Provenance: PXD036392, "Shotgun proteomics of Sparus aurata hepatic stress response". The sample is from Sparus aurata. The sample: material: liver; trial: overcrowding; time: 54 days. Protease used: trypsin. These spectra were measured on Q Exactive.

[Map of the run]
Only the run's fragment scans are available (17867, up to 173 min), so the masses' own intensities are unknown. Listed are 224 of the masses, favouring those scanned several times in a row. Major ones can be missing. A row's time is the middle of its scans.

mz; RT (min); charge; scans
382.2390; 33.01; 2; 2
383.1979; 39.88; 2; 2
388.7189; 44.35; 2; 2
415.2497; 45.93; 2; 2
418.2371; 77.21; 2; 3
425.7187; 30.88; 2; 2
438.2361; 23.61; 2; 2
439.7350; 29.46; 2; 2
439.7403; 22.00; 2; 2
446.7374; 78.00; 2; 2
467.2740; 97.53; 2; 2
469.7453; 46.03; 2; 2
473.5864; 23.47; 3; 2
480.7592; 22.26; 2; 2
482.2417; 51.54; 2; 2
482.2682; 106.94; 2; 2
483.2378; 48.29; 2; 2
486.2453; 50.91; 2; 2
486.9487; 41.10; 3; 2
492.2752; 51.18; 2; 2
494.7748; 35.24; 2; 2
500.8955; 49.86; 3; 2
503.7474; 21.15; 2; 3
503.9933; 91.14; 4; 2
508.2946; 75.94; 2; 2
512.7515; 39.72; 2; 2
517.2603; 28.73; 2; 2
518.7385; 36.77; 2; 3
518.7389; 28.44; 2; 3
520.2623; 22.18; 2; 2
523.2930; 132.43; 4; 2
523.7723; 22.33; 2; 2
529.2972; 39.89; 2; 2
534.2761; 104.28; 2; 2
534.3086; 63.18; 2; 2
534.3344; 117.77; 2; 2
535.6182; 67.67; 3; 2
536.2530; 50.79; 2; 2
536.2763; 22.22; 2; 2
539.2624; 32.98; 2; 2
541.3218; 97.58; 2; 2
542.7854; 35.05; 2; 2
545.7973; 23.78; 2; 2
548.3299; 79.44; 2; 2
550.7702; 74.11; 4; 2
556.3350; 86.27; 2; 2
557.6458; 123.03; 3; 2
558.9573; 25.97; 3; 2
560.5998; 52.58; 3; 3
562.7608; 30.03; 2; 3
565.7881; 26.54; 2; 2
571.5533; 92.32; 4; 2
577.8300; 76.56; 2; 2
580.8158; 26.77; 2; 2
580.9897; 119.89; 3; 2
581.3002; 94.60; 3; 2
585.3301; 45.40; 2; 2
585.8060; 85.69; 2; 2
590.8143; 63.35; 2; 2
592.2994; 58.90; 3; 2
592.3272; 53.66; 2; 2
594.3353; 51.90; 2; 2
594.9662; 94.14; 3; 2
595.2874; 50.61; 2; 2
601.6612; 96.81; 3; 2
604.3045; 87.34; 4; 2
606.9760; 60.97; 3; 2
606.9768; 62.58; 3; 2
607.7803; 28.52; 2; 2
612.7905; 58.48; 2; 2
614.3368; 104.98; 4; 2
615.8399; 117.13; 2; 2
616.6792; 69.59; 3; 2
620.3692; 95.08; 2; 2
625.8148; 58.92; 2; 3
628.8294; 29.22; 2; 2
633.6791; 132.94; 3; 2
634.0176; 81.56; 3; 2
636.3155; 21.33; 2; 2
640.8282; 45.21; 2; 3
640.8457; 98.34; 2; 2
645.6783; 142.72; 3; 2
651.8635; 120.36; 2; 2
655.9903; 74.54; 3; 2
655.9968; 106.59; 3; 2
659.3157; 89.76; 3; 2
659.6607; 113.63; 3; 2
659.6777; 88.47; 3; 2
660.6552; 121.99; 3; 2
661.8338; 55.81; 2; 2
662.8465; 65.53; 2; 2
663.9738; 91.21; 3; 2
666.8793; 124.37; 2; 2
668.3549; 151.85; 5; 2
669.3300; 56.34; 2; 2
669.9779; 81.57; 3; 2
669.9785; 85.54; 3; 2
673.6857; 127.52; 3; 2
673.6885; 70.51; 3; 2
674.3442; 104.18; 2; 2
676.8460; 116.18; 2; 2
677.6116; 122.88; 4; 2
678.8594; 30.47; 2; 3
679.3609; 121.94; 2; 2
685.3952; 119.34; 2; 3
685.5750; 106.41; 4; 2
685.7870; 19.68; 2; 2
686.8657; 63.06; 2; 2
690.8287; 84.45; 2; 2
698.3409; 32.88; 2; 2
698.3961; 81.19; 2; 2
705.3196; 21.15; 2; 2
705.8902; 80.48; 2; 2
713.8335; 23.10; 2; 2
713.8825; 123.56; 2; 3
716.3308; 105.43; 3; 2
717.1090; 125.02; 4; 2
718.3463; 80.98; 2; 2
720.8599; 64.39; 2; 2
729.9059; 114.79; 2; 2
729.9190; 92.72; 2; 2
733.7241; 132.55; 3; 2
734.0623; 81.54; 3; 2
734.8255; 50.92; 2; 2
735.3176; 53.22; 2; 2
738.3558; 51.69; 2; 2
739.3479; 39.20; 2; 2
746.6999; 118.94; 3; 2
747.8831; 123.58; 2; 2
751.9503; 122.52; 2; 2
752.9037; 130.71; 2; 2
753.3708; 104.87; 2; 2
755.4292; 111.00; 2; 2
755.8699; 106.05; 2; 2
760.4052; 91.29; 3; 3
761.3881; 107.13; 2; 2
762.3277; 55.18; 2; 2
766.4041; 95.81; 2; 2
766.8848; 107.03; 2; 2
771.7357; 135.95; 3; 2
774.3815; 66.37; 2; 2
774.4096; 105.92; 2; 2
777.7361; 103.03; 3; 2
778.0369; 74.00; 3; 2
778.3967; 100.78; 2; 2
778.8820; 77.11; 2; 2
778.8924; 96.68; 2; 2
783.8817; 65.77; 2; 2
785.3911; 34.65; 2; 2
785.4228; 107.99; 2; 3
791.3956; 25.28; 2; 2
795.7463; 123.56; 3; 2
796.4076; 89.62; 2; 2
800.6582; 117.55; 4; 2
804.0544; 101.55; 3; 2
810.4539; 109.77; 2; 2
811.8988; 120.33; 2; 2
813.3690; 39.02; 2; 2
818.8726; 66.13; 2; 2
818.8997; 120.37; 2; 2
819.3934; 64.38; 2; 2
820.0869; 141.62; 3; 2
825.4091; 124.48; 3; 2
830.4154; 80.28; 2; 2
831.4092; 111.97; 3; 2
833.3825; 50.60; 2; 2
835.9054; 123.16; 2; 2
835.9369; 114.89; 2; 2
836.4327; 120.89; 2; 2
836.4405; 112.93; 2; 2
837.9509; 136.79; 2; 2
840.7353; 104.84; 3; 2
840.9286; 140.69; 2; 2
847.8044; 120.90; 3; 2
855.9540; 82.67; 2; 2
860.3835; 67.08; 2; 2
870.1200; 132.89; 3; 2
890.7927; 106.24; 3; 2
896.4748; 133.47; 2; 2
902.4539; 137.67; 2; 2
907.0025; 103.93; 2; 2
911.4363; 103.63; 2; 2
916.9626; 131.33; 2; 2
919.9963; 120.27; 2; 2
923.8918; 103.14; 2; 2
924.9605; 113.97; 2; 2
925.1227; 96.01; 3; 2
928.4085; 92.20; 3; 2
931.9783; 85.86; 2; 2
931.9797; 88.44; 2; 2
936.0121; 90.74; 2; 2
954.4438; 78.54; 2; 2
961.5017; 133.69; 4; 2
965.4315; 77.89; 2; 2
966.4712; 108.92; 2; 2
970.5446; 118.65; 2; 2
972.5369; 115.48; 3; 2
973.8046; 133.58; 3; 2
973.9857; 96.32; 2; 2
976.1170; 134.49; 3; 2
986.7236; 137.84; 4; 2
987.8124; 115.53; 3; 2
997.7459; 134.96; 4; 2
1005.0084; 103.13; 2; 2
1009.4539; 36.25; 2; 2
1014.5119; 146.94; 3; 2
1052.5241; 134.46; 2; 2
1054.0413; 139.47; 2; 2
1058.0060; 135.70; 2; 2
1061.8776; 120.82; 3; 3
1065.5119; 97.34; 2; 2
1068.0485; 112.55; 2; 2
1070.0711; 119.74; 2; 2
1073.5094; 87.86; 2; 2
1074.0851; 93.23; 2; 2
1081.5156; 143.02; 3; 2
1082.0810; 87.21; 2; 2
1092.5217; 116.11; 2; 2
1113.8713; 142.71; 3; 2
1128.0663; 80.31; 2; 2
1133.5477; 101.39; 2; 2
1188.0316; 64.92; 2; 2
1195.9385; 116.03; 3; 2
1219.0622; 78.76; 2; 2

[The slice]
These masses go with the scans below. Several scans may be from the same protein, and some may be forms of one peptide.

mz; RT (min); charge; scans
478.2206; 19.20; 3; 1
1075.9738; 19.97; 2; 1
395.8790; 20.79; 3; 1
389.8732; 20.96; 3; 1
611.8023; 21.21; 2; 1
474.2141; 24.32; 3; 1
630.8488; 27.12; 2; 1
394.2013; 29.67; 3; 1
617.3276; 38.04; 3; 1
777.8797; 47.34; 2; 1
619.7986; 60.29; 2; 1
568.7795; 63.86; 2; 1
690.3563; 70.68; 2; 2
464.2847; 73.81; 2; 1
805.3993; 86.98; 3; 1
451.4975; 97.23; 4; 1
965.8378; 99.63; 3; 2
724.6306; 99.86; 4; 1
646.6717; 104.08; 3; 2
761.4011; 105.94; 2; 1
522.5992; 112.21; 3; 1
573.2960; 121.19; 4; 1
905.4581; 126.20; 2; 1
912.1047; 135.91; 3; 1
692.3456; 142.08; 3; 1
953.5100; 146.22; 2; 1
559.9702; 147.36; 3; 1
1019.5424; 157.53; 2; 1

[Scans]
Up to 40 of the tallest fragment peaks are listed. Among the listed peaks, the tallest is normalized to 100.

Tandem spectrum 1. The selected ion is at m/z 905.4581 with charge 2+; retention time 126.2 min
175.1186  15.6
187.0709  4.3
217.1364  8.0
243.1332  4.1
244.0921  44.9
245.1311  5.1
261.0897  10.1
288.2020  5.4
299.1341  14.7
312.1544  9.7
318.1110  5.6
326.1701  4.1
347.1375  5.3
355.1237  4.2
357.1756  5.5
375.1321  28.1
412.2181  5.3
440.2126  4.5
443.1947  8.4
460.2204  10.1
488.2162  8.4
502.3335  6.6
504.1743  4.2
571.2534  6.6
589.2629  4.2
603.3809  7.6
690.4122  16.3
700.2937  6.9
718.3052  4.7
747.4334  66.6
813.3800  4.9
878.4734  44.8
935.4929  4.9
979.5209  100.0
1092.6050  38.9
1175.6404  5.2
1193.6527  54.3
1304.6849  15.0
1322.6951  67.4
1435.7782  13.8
Candidate: GGEMIETLTMGSTTLIR - firm
Peak assignments: 979.52 (y(9)+), 1322.70 (y(12)+), 747.43 (y(7)+), 1193.65 (y(11)+), 244.09 (b(3)+), 878.47 (y(8)+), 1092.61 (y(10)+), 375.13 (b(4)+), 690.41 (y(6)+), 175.12 (y(1)+), 1304.68 (y(12)-H2O+), 1435.78 (y(13)+), 261.09 (internal EM), 460.22 (a(5)+), 488.22 (b(5)+), 217.14 (internal MI-CO), 603.38 (y(5)+), 700.29 (b(7)-H2O+), 502.33 (y(4)+), 318.11 (internal GEM), 288.20 (y(2)+), 347.14 (a(4)+), 1175.64 (y(11)-H2O+), 245.13 (internal MI), 813.38 (b(8)-H2O+), 718.31 (b(7)+), 187.07 (internal GE), 243.13 (internal IE)

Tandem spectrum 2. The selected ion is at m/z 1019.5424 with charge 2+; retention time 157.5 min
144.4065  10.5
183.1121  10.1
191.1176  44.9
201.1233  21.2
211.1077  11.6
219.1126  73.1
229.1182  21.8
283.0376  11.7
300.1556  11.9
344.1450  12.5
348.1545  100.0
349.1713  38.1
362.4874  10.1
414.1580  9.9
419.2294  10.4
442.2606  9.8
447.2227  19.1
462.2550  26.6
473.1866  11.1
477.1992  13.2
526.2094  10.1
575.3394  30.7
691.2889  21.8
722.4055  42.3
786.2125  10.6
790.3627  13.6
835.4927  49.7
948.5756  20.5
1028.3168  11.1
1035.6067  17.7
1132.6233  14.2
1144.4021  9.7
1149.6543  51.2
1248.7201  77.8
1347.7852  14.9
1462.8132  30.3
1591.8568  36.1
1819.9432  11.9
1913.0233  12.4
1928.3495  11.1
Candidate: FAEVEDVVNSILFLLSDK - firm
Peak assignments: 348.15 (b(3)+), 1248.72 (y(11)+), 219.11 (b(2)+), 1149.65 (y(10)+), 835.49 (y(7)+), 191.12 (a(2)+), 722.41 (y(6)+), 349.17 (y(3)+), 1591.86 (y(14)+), 575.34 (y(5)+), 1462.81 (y(13)+), 462.26 (y(4)+), 691.29 (b(6)+), 229.12 (internal EV), 201.12 (internal SI), 948.58 (y(8)+), 447.22 (b(4)+), 1035.61 (y(9)+), 1347.79 (y(12)+), 1132.62 (y(10)-NH3+), 790.36 (b(7)+), 344.15 (internal VED), 300.16 (internal AEV), 211.11 (internal EV-H2O), 473.19 (internal EVED), 419.23 (a(4)+), 183.11 (internal SI-H2O)

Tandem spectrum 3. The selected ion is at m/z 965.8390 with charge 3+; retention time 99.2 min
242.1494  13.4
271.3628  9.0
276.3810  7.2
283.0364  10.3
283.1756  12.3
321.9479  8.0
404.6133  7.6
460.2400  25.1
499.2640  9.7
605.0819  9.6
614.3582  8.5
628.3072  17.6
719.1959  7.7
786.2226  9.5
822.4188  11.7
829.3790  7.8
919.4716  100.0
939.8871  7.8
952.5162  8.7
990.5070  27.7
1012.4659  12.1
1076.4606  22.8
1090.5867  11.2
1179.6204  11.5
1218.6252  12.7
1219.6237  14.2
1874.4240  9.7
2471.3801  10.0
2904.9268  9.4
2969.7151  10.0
Candidate: AAVAWEPGKPLSIEEVEVAPPNAHEVR - good
Peak assignments: 919.47 (y(8)+), 990.51 (y(9)+), 460.24 (y(8)++), 628.31 (b(6)+), 1219.62 (y(11)+ isotope), 242.15 (b(3)+), 1218.63 (y(11)+), 283.18 (internal PGK), 822.42 (y(7)+), 499.26 (b(5)+)

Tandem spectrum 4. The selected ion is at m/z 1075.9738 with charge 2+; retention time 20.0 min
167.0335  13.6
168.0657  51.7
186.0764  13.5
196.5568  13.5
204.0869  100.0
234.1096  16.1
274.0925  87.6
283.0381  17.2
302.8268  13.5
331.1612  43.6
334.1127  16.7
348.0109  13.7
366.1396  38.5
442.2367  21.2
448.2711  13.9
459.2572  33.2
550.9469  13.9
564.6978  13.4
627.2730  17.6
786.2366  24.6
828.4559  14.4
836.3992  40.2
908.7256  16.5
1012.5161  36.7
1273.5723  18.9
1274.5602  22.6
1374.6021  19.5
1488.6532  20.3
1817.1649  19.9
Candidate: STSGSGSVNTGEEDQQQKPSQ - good
Peak assignments: 331.16 (y(3)+), 459.26 (y(4)+), 442.24 (y(4)-NH3+), 1488.65 (y(13)+), 1374.60 (y(12)+), 1273.57 (y(11)+), 234.11 (y(2)+)

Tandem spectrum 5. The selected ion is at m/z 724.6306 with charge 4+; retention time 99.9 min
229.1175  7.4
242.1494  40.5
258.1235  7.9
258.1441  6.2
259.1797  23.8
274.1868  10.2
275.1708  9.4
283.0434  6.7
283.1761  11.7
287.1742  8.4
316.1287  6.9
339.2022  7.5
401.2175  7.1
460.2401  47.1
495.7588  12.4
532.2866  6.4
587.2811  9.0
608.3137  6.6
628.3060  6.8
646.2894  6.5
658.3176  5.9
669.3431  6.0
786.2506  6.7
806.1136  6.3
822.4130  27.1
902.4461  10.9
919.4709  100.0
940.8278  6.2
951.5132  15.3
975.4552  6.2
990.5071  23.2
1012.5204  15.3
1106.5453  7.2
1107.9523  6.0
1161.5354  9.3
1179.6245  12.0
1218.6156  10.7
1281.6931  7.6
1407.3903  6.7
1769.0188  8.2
The same neutral mass as scan 3, at another charge. Recurring here: that scan's b(3)+, b(6)+, y(7)+, y(8)+, y(8)++, y(9)+ and y(11)+.
Candidate: AAVAWEPGKPLSIEEVEVAPPNAHEVR - good
Peak assignments: 919.47 (y(8)+), 460.24 (y(8)++), 242.15 (b(3)+), 822.41 (y(7)+), 990.51 (y(9)+), 495.76 (y(9)++), 283.18 (internal PGK), 902.45 (y(8)-NH3+), 1218.62 (y(11)+), 274.19 (y(2)+), 258.12 (internal AW), 229.12 (internal EV), 316.13 (internal WE), 628.31 (b(6)+), 646.29 (internal PPNAHE), 669.34 (internal PLSIEE)

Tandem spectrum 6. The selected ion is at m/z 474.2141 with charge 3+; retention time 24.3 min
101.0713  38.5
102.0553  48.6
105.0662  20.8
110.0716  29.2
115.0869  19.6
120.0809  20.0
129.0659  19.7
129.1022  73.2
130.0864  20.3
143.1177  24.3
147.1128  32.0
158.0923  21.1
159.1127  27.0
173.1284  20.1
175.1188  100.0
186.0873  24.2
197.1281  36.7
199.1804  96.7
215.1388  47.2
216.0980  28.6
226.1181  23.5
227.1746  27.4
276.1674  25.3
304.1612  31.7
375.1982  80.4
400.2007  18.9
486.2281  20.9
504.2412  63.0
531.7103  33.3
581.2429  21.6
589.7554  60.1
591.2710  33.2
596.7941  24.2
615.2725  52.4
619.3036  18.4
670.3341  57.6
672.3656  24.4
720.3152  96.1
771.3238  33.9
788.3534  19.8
Candidate: none found

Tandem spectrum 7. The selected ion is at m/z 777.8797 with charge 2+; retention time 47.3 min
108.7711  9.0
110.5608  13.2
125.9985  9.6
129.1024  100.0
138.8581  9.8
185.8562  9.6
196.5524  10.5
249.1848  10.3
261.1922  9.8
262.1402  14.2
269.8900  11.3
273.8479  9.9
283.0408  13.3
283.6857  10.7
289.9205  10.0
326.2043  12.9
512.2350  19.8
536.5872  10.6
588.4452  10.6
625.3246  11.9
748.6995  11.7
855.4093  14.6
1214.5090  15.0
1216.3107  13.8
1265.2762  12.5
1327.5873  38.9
Candidate: VKLDDETEISYDK - firm
Peak assignments: 129.10 (y(1)-H2O+), 1327.59 (y(11)+), 512.24 (y(4)+), 1214.51 (y(10)+), 855.41 (y(7)+), 262.14 (y(2)+), 625.32 (y(5)+)

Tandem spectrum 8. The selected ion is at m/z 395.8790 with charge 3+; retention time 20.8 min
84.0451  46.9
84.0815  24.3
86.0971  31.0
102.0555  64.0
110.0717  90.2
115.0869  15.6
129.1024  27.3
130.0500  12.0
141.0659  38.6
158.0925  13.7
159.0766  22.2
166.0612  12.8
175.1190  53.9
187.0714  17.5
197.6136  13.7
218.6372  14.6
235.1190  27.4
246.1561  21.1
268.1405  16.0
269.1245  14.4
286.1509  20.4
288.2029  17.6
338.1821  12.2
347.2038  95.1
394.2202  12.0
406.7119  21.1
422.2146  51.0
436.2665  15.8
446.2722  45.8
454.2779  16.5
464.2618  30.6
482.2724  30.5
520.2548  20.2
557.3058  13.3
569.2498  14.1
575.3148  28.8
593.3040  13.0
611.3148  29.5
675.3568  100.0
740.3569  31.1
Candidate: ERPVEEVTAR - firm
Peak assignments: 347.20 (y(3)+), 102.06 (a(1)+), 175.12 (y(1)+), 84.05 (E-H2O immonium), 446.27 (y(4)+), 740.36 (b(6)+), 464.26 (b(4)-H2O+), 482.27 (b(4)+), 611.31 (b(5)+), 575.31 (y(5)+), 246.16 (y(2)+), 286.15 (b(2)+), 454.28 (a(4)+), 268.14 (b(2)-H2O+), 269.12 (b(2)-NH3+), 158.09 (y(1)-NH3+), 557.31 (y(5)-H2O+), 593.30 (b(5)-H2O+)

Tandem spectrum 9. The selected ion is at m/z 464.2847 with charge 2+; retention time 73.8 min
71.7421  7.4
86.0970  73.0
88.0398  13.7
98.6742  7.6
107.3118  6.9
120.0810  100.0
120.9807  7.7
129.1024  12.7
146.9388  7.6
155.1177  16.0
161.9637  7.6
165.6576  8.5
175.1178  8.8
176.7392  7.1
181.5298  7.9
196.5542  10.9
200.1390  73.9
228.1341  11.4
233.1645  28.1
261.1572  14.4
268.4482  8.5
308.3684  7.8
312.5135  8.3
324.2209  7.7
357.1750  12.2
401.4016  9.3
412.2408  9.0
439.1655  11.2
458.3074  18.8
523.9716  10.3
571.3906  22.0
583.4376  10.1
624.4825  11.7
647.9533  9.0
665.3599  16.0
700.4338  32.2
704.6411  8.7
Candidate: NIELAVIR - firm
Peak assignments: 200.14 (a(2)+), 86.10 (L/I immonium), 700.43 (y(6)+), 571.39 (y(5)+), 458.31 (y(4)+), 357.18 (b(3)+), 228.13 (b(2)+), 175.12 (y(1)+)

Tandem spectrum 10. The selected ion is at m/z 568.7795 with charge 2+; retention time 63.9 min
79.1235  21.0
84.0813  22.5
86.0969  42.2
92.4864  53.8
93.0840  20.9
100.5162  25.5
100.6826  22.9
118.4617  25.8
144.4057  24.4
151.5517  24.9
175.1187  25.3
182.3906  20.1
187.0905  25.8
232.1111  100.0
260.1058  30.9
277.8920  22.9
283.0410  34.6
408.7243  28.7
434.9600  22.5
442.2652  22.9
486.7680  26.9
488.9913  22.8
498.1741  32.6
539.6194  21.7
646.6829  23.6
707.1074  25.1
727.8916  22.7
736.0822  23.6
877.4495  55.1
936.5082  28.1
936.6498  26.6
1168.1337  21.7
Candidate: unknown

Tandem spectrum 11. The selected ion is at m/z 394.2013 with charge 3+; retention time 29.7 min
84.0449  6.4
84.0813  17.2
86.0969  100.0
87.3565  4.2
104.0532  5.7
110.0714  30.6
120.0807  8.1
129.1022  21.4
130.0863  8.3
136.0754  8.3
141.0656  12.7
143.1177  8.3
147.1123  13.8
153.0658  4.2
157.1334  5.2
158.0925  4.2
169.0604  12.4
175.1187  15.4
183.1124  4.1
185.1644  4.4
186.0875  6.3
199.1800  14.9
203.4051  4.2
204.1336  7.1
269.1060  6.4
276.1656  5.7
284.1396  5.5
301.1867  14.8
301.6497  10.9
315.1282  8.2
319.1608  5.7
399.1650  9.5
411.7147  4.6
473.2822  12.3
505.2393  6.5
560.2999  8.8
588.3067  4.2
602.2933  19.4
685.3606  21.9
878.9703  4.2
Candidate: LNMHPDGGIAR - firm
Peak assignments: 86.10 (L/I immonium), 110.07 (H immonium), 685.36 (y(7)+), 175.12 (y(1)+), 473.28 (y(5)+), 269.11 (internal MH), 104.05 (M immonium), 411.71 (y(8)++), 588.31 (y(6)+), 158.09 (y(1)-NH3+)

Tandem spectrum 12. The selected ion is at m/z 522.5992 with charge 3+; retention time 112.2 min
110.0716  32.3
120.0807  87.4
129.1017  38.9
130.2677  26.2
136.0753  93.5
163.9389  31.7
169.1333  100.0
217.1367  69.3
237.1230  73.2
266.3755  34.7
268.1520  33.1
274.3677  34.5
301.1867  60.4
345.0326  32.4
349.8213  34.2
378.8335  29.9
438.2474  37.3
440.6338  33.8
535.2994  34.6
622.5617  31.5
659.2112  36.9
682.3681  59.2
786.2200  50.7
Candidate: IMTYLFDFPHGPK - good
Peak assignments: 136.08 (Y immonium), 120.08 (F immonium), 217.14 (a(2)+), 301.19 (y(3)+), 682.37 (y(6)+), 129.10 (y(1)-H2O+), 438.25 (y(4)+), 535.30 (y(5)+), 268.15 (y(5)++), 110.07 (H immonium)

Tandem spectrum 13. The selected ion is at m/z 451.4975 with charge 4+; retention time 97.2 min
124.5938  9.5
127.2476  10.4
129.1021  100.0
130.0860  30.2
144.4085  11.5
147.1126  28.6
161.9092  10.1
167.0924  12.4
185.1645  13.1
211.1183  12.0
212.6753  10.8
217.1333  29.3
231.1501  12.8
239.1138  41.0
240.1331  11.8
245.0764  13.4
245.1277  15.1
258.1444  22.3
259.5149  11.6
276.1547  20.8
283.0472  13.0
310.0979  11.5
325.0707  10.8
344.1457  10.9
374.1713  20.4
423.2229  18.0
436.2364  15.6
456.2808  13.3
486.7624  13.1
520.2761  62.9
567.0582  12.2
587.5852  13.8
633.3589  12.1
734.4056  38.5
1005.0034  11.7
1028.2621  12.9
Candidate: LKVDEFVTHTLPFEK - firm
Peak assignments: 129.10 (y(1)-H2O+), 520.28 (y(4)+), 734.41 (y(6)+), 130.09 (y(1)-NH3+), 147.11 (y(1)+), 258.14 (y(2)-H2O+), 276.15 (y(2)+), 374.17 (internal PFE), 423.22 (y(3)+), 436.24 (y(7)++), 456.28 (b(4)+), 486.76 (y(8)++), 633.36 (y(5)+), 344.15 (internal VDE)

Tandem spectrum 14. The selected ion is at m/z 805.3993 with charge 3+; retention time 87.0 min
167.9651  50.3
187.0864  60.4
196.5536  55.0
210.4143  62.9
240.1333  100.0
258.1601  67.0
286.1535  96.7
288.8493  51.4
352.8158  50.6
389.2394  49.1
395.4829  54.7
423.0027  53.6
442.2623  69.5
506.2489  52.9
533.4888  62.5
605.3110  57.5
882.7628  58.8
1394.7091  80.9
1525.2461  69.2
Candidate: VWANYEEKPVEEVVHVTEEK - tentative
Peak assignments: 286.15 (b(2)+), 1394.71 (y(12)+), 258.16 (a(2)+), 605.31 (y(5)+), 506.25 (y(4)+)

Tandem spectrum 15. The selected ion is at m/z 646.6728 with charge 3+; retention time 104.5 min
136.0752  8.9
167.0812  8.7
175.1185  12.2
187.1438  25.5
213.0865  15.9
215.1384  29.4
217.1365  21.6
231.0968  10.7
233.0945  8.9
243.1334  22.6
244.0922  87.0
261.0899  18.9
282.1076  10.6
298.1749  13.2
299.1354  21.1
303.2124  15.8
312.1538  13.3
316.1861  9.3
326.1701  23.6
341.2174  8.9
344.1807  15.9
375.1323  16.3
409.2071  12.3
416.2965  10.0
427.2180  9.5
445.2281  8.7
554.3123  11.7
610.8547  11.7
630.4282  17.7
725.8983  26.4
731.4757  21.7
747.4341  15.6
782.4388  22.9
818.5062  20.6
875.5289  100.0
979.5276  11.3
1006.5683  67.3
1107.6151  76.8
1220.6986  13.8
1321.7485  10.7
Against scan 1, this peptide measures about 128.09 Da heavier. The peaks in common include scan 1's b(3)+ and b(4)+. Shifted by that mass: scan 1's y(1)+ to 303.21 (y(2)+ here), y(2)+ to 416.30 (y(3)+ here), y(4)+ to 630.43 (y(5)+ here), y(5)+ to 731.48 (y(6)+ here), y(6)+ to 818.51 (y(7)+ here).
Candidate: GGEMIETLTMGSTTLIRK - firm
Peak assignments: 875.53 (y(8)+), 244.09 (b(3)+), 1107.62 (y(10)+), 1006.57 (y(9)+), 215.14 (internal TL), 725.90 (y(13)++), 187.14 (internal TL-CO), 326.17 (internal IET-H2O), 782.44 (y(14)++), 243.13 (internal IE), 731.48 (y(6)+), 818.51 (y(7)+), 261.09 (internal EM), 630.43 (y(5)+), 375.13 (b(4)+), 213.09 (internal ET-H2O), 344.18 (internal IET), 303.21 (y(2)+), 1220.70 (y(11)+), 298.17 (internal TLT-H2O), 610.85 (y(11)++), 554.31 (y(10)++), 1321.75 (y(12)+), 231.10 (internal ET), 416.30 (y(3)+), 316.19 (internal TLT), 233.09 (internal TM), 445.23 (internal ETLT)

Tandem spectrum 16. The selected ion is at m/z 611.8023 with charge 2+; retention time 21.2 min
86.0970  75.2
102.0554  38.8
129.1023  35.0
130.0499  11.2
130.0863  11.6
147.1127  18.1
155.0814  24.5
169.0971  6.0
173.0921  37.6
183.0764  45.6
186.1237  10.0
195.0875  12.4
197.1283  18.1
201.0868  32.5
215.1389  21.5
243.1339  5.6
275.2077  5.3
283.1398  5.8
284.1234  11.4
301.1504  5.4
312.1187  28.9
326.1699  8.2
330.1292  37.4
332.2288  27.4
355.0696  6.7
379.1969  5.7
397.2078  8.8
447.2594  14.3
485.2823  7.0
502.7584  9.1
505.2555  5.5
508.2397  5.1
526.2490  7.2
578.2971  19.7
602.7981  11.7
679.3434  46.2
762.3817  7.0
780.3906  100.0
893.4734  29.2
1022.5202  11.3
Candidate: EAEITTMDGKK - firm
Peak assignments: 780.39 (y(7)+), 86.10 (L/I immonium), 679.34 (y(6)+), 183.08 (b(2)-H2O+), 102.06 (a(1)+), 173.09 (a(2)+), 330.13 (b(3)+), 129.10 (y(1)-H2O+), 201.09 (b(2)+), 893.47 (y(8)+), 312.12 (b(3)-H2O+), 332.23 (y(3)+), 215.14 (internal IT), 578.30 (y(5)+), 147.11 (y(1)+), 197.13 (internal IT-H2O), 447.26 (y(4)+), 602.80 (p-H2O++), 130.09 (y(1)-NH3+), 1022.52 (y(9)+), 186.12 (internal GK), 502.76 (y(9)-H2O++), 526.25 (b(5)-H2O+), 762.38 (y(7)-H2O+), 243.13 (internal EI), 301.15 (internal DGK), 275.21 (y(2)+)

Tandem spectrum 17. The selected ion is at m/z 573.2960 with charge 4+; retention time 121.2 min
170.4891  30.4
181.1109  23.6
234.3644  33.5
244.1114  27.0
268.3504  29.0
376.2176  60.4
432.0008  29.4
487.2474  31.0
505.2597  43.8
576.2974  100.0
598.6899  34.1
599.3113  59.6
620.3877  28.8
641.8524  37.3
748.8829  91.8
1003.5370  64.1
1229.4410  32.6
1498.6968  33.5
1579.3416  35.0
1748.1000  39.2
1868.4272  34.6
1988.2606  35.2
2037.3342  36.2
Candidate: WRYPSLSLHGIEGAFAETGAK - good
Peak assignments: 576.30 (y(6)+), 748.88 (b(13)++), 1003.54 (b(8)+), 376.22 (y(4)+), 599.31 (b(10)++), 505.26 (y(5)+), 487.25 (y(5)-H2O+)

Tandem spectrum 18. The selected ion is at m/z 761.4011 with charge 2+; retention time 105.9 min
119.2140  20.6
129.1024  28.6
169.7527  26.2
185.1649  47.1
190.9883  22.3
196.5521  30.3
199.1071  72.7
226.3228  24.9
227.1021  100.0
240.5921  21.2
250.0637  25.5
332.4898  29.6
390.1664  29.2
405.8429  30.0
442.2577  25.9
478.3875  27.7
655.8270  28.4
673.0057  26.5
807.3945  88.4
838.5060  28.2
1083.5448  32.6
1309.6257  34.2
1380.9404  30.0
Candidate: VLPEYLSNWTTAK - good
Peak assignments: 807.39 (y(7)+), 185.16 (a(2)+), 1309.63 (y(11)+), 1083.54 (y(9)+), 390.17 (internal PEY), 129.10 (y(1)-H2O+)

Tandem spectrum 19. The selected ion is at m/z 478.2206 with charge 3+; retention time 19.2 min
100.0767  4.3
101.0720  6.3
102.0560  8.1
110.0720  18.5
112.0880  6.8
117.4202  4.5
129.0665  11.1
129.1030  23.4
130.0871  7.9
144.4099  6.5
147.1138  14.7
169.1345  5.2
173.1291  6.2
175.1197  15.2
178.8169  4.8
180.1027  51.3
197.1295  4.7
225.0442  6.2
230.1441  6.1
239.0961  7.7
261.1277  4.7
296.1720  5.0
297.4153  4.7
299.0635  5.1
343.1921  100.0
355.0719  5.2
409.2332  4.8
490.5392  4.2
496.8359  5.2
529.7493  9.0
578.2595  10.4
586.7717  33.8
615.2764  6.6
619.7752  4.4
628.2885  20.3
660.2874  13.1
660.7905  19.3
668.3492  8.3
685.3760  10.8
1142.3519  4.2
Candidate: IM[+15.9949]NEEDPERQR - firm
Peak assignments: 343.19 (y(5)++), 586.77 (y(9)++), 628.29 (y(10)-CH4SO++), 660.79 (y(10)++ isotope), 175.12 (y(1)+), 660.29 (y(10)++), 685.38 (y(5)+), 578.26 (y(9)-NH3++), 529.75 (y(8)++), 668.35 (y(5)-NH3+), 102.06 (E immonium), 112.09 (R-NH3 immonium), 101.07 (Q immonium), 230.14 (y(3)++), 197.13 (b(2)-CH4SO+), 261.13 (b(2)+)

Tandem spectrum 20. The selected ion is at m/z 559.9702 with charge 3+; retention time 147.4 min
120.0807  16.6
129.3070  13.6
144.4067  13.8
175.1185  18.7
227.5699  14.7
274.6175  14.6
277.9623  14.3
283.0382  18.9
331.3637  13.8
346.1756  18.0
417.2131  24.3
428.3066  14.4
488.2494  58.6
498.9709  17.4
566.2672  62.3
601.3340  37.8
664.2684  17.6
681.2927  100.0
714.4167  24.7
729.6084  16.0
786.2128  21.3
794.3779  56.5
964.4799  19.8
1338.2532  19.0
Candidate: PTFAALLAVLDNYNR - firm
Peak assignments: 681.29 (y(5)+), 566.27 (y(4)+), 488.25 (b(5)+), 794.38 (y(6)+), 601.33 (b(6)+), 714.42 (b(7)+), 417.21 (b(4)+), 964.48 (y(8)+), 175.12 (y(1)+), 346.18 (b(3)+), 664.27 (y(5)-NH3+), 120.08 (F immonium)

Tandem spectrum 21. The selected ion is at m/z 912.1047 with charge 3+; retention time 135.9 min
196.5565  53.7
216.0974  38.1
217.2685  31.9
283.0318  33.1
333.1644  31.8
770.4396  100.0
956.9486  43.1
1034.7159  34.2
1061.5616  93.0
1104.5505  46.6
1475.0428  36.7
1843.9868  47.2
Candidate: GSAAIDSAYSVYTSNWGSFPEQAVVK - tentative
Peak assignments: 770.44 (y(7)+), 1061.56 (y(10)+), 216.10 (b(3)+)

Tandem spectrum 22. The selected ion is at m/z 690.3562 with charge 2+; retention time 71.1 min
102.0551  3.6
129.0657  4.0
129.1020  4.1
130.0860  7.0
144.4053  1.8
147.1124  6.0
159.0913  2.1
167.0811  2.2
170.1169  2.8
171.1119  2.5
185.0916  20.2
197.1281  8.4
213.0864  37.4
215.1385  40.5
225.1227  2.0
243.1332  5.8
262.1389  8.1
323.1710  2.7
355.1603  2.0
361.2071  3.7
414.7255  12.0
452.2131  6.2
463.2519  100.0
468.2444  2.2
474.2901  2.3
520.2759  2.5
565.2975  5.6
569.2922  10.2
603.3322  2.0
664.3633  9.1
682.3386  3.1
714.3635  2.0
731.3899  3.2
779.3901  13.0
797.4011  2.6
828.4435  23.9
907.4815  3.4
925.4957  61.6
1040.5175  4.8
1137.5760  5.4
Candidate: EIPDPPQELVDK - firm
Peak assignments: 463.25 (y(8)++), 925.50 (y(8)+), 215.14 (a(2)+), 213.09 (internal PD), 828.44 (y(7)+), 185.09 (internal PD-CO), 414.73 (y(7)++), 569.29 (y(10)++), 664.36 (internal PPQELV), 262.14 (y(2)+), 130.09 (y(1)-NH3+), 452.21 (internal PPQE), 147.11 (y(1)+), 243.13 (b(2)+), 565.30 (internal PPQEL), 1137.58 (y(10)+), 1040.52 (y(9)+), 129.10 (y(1)-H2O+), 361.21 (y(3)+), 102.06 (a(1)+), 907.48 (y(8)-H2O+), 731.39 (y(6)+), 682.34 (internal PQELVD), 323.17 (internal PPQ), 474.29 (y(4)+), 468.24 (internal PQEL), 603.33 (y(5)+), 714.36 (y(6)-NH3+), 225.12 (b(2)-H2O+), 355.16 (internal PQE)

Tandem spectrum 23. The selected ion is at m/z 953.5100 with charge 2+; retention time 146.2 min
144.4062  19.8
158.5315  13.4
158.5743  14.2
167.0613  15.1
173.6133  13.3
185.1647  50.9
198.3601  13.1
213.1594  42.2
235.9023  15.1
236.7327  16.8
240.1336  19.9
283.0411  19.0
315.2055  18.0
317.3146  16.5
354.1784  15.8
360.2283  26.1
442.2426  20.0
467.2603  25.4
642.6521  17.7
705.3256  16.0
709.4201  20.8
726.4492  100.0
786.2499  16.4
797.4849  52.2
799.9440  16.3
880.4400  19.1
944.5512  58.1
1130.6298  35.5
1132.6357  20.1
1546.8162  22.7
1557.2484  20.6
Candidate: VIFATDEWFAPAANLLK - good
Peak assignments: 726.45 (y(7)+), 944.55 (y(9)+), 797.48 (y(8)+), 185.16 (a(2)+), 213.16 (b(2)+), 1130.63 (y(10)+), 360.23 (b(3)+), 467.26 (internal PAANL), 709.42 (y(7)-NH3+), 240.13 (internal APA), 354.18 (internal PAAN)

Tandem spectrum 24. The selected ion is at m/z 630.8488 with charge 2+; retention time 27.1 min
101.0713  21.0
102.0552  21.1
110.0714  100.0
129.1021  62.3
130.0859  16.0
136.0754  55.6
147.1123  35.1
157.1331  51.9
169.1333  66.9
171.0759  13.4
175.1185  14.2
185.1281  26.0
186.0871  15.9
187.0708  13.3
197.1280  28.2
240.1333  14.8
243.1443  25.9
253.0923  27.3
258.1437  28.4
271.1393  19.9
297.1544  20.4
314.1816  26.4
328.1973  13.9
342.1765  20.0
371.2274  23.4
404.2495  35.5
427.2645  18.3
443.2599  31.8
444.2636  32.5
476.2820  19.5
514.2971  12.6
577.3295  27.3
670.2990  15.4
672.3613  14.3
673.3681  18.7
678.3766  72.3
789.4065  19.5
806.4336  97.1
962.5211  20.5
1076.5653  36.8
Candidate: LAGGGVQTTTVTR - firm
Peak assignments: 806.43 (y(7)+), 678.38 (y(6)+), 157.13 (a(2)+), 1076.57 (y(11)+), 577.33 (y(5)+), 185.13 (b(2)+), 101.07 (Q immonium), 962.52 (y(9)+), 342.18 (internal GGVQ), 271.14 (internal GGGV), 476.28 (y(4)+), 789.41 (y(7)-NH3+), 186.09 (internal AGG), 175.12 (y(1)+)

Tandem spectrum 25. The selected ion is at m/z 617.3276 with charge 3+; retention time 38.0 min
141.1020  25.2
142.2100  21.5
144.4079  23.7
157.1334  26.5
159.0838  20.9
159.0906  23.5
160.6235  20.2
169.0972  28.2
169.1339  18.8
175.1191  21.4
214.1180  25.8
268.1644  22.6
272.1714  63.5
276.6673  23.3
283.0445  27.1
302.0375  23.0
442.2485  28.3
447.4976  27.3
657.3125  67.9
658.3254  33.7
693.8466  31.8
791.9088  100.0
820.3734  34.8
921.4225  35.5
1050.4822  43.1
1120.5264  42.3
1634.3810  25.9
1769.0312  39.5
Candidate: APVPVAPTRPNTSMAANR - good
Peak assignments: 791.91 (y(15)++), 658.33 (y(12)++), 693.85 (y(13)++), 169.10 (b(2)+), 141.10 (a(2)+), 268.16 (b(3)+), 175.12 (y(1)+)

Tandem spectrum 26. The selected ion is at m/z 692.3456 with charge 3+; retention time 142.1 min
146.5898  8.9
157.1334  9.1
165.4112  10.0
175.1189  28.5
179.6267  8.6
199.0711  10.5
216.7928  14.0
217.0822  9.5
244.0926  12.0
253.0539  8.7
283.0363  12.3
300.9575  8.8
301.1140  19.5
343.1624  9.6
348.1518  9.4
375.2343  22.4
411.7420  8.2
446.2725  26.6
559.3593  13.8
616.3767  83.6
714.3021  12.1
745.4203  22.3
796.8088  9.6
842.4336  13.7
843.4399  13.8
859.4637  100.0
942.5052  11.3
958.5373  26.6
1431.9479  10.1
Candidate: DTTGENIADSLVNEGLATVR - good
Peak assignments: 859.46 (y(8)+), 616.38 (y(6)+), 175.12 (y(1)+), 958.54 (y(9)+), 446.27 (y(4)+), 375.23 (y(3)+), 745.42 (y(7)+), 301.11 (internal GEN), 843.44 (y(8)-NH3+ isotope), 559.36 (y(5)+), 842.43 (y(8)-NH3+), 244.09 (internal EN), 199.07 (b(2)-H2O+), 343.16 (internal VNE), 217.08 (b(2)+)

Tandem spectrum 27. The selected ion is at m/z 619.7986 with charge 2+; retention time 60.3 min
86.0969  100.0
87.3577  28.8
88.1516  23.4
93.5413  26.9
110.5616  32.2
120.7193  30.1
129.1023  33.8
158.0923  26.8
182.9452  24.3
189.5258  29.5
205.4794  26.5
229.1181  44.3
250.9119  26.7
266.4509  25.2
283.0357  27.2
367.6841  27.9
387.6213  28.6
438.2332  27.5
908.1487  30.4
Candidate: LDESQIDSGFK - tentative
Peak assignments: 86.10 (L/I immonium), 229.12 (b(2)+), 129.10 (y(1)-H2O+), 438.23 (y(4)+)

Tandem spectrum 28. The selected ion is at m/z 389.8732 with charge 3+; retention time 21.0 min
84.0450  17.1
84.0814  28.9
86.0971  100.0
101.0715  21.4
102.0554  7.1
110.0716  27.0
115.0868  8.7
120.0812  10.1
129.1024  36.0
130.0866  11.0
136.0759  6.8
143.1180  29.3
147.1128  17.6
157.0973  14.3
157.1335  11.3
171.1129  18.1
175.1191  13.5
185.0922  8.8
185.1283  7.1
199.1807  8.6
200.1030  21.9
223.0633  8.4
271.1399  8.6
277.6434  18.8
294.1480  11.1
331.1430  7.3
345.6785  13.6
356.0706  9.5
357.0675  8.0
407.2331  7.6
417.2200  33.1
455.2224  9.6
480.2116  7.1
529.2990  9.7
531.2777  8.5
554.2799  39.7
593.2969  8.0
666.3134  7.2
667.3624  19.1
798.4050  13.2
Candidate: VAAQMLHGGGAR - firm
Peak assignments: 86.10 (L/I immonium), 554.28 (y(6)+), 417.22 (y(5)+), 143.12 (a(2)+), 110.07 (H immonium), 200.10 (internal AQ), 101.07 (Q immonium), 667.36 (y(7)+), 277.64 (y(6)++), 171.11 (b(2)+), 84.05 (Q-NH3 immonium), 175.12 (y(1)+), 798.41 (y(8)+), 455.22 (y(9)-NH3++), 271.14 (internal AAQ), 331.14 (internal AQM)

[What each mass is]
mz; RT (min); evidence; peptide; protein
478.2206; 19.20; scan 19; IM[+15.9949]NEEDPERQR; CCDC47
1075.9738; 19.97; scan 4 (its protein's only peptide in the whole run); STSGSGSVNTGEEDQQQKPSQ; ATXN3 (rests on one peptide)
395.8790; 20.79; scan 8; ERPVEEVTAR; IMMT
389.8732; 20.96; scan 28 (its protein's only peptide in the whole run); VAAQMLHGGGAR; CRAT (rests on one peptide)
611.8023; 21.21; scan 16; EAEITTMDGKK; Fatty acid-binding protein, liver-type (Q4QY75)
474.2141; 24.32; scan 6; not assigned; -
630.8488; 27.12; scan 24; LAGGGVQTTTVTR; AHNAK
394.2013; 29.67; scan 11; LNMHPDGGIAR; Allantoate amidinohydrolase (S4W3N7)
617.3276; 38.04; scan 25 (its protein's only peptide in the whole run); APVPVAPTRPNTSMAANR; poldip3 (rests on one peptide)
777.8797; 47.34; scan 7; VKLDDETEISYDK; AIFM1
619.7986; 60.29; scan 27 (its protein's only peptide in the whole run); LDESQIDSGFK (uncertain); CAPN1, if the peptide is right (rests on one peptide)
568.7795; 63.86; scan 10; not assigned; -
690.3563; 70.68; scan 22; EIPDPPQELVDK; apoa2
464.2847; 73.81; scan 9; NIELAVIR; PSMA8
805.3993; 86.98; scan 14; VWANYEEKPVEEVVHVTEEK (uncertain); SND1, if the peptide is right
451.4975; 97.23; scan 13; LKVDEFVTHTLPFEK; Alcohol dehydrogenase class-3 (P79896)
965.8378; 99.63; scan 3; AAVAWEPGKPLSIEEVEVAPPNAHEVR; Alcohol dehydrogenase class-3 (P79896)
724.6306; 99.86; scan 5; AAVAWEPGKPLSIEEVEVAPPNAHEVR; Alcohol dehydrogenase class-3 (P79896)
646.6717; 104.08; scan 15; GGEMIETLTMGSTTLIRK; Fatty acid-binding protein, liver-type (Q4QY75)
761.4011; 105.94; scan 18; VLPEYLSNWTTAK; AIFM1
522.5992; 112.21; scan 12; IMTYLFDFPHGPK; nt5c2b
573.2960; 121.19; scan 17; WRYPSLSLHGIEGAFAETGAK; CNDP2
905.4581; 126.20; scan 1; GGEMIETLTMGSTTLIR; Fatty acid-binding protein, liver-type (Q4QY75)
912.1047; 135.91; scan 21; GSAAIDSAYSVYTSNWGSFPEQAVVK (uncertain); CEL, if the peptide is right
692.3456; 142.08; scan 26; DTTGENIADSLVNEGLATVR; SND1
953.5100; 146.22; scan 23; VIFATDEWFAPAANLLK; Allantoate amidinohydrolase (S4W3N7)
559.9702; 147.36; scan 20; PTFAALLAVLDNYNR; ENDOU
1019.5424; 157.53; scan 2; FAEVEDVVNSILFLLSDK; DCXR

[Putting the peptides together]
- Scans 1, 15 and 16: 3 peptides of Fatty acid-binding protein, liver-type (Q4QY75). These scans cover residues 68-78 and 105-122 of its 126 residues.
- Scans 3, 5 and 13: 2 peptides of Alcohol dehydrogenase class-3 (P79896). These scans cover residues 12-38 and 342-356 of its 376 residues.
- Scans 7 and 18: 2 peptides of Apoptosis-inducing factor 1, mitochondrial (AIFM1, A0A671W916). These scans cover residues 448-460 and 548-560 of its 816 residues.
- Scans 11 and 23: 2 peptides of Allantoate amidinohydrolase (S4W3N7). These scans cover residues 31-47 and 183-193 of its 399 residues.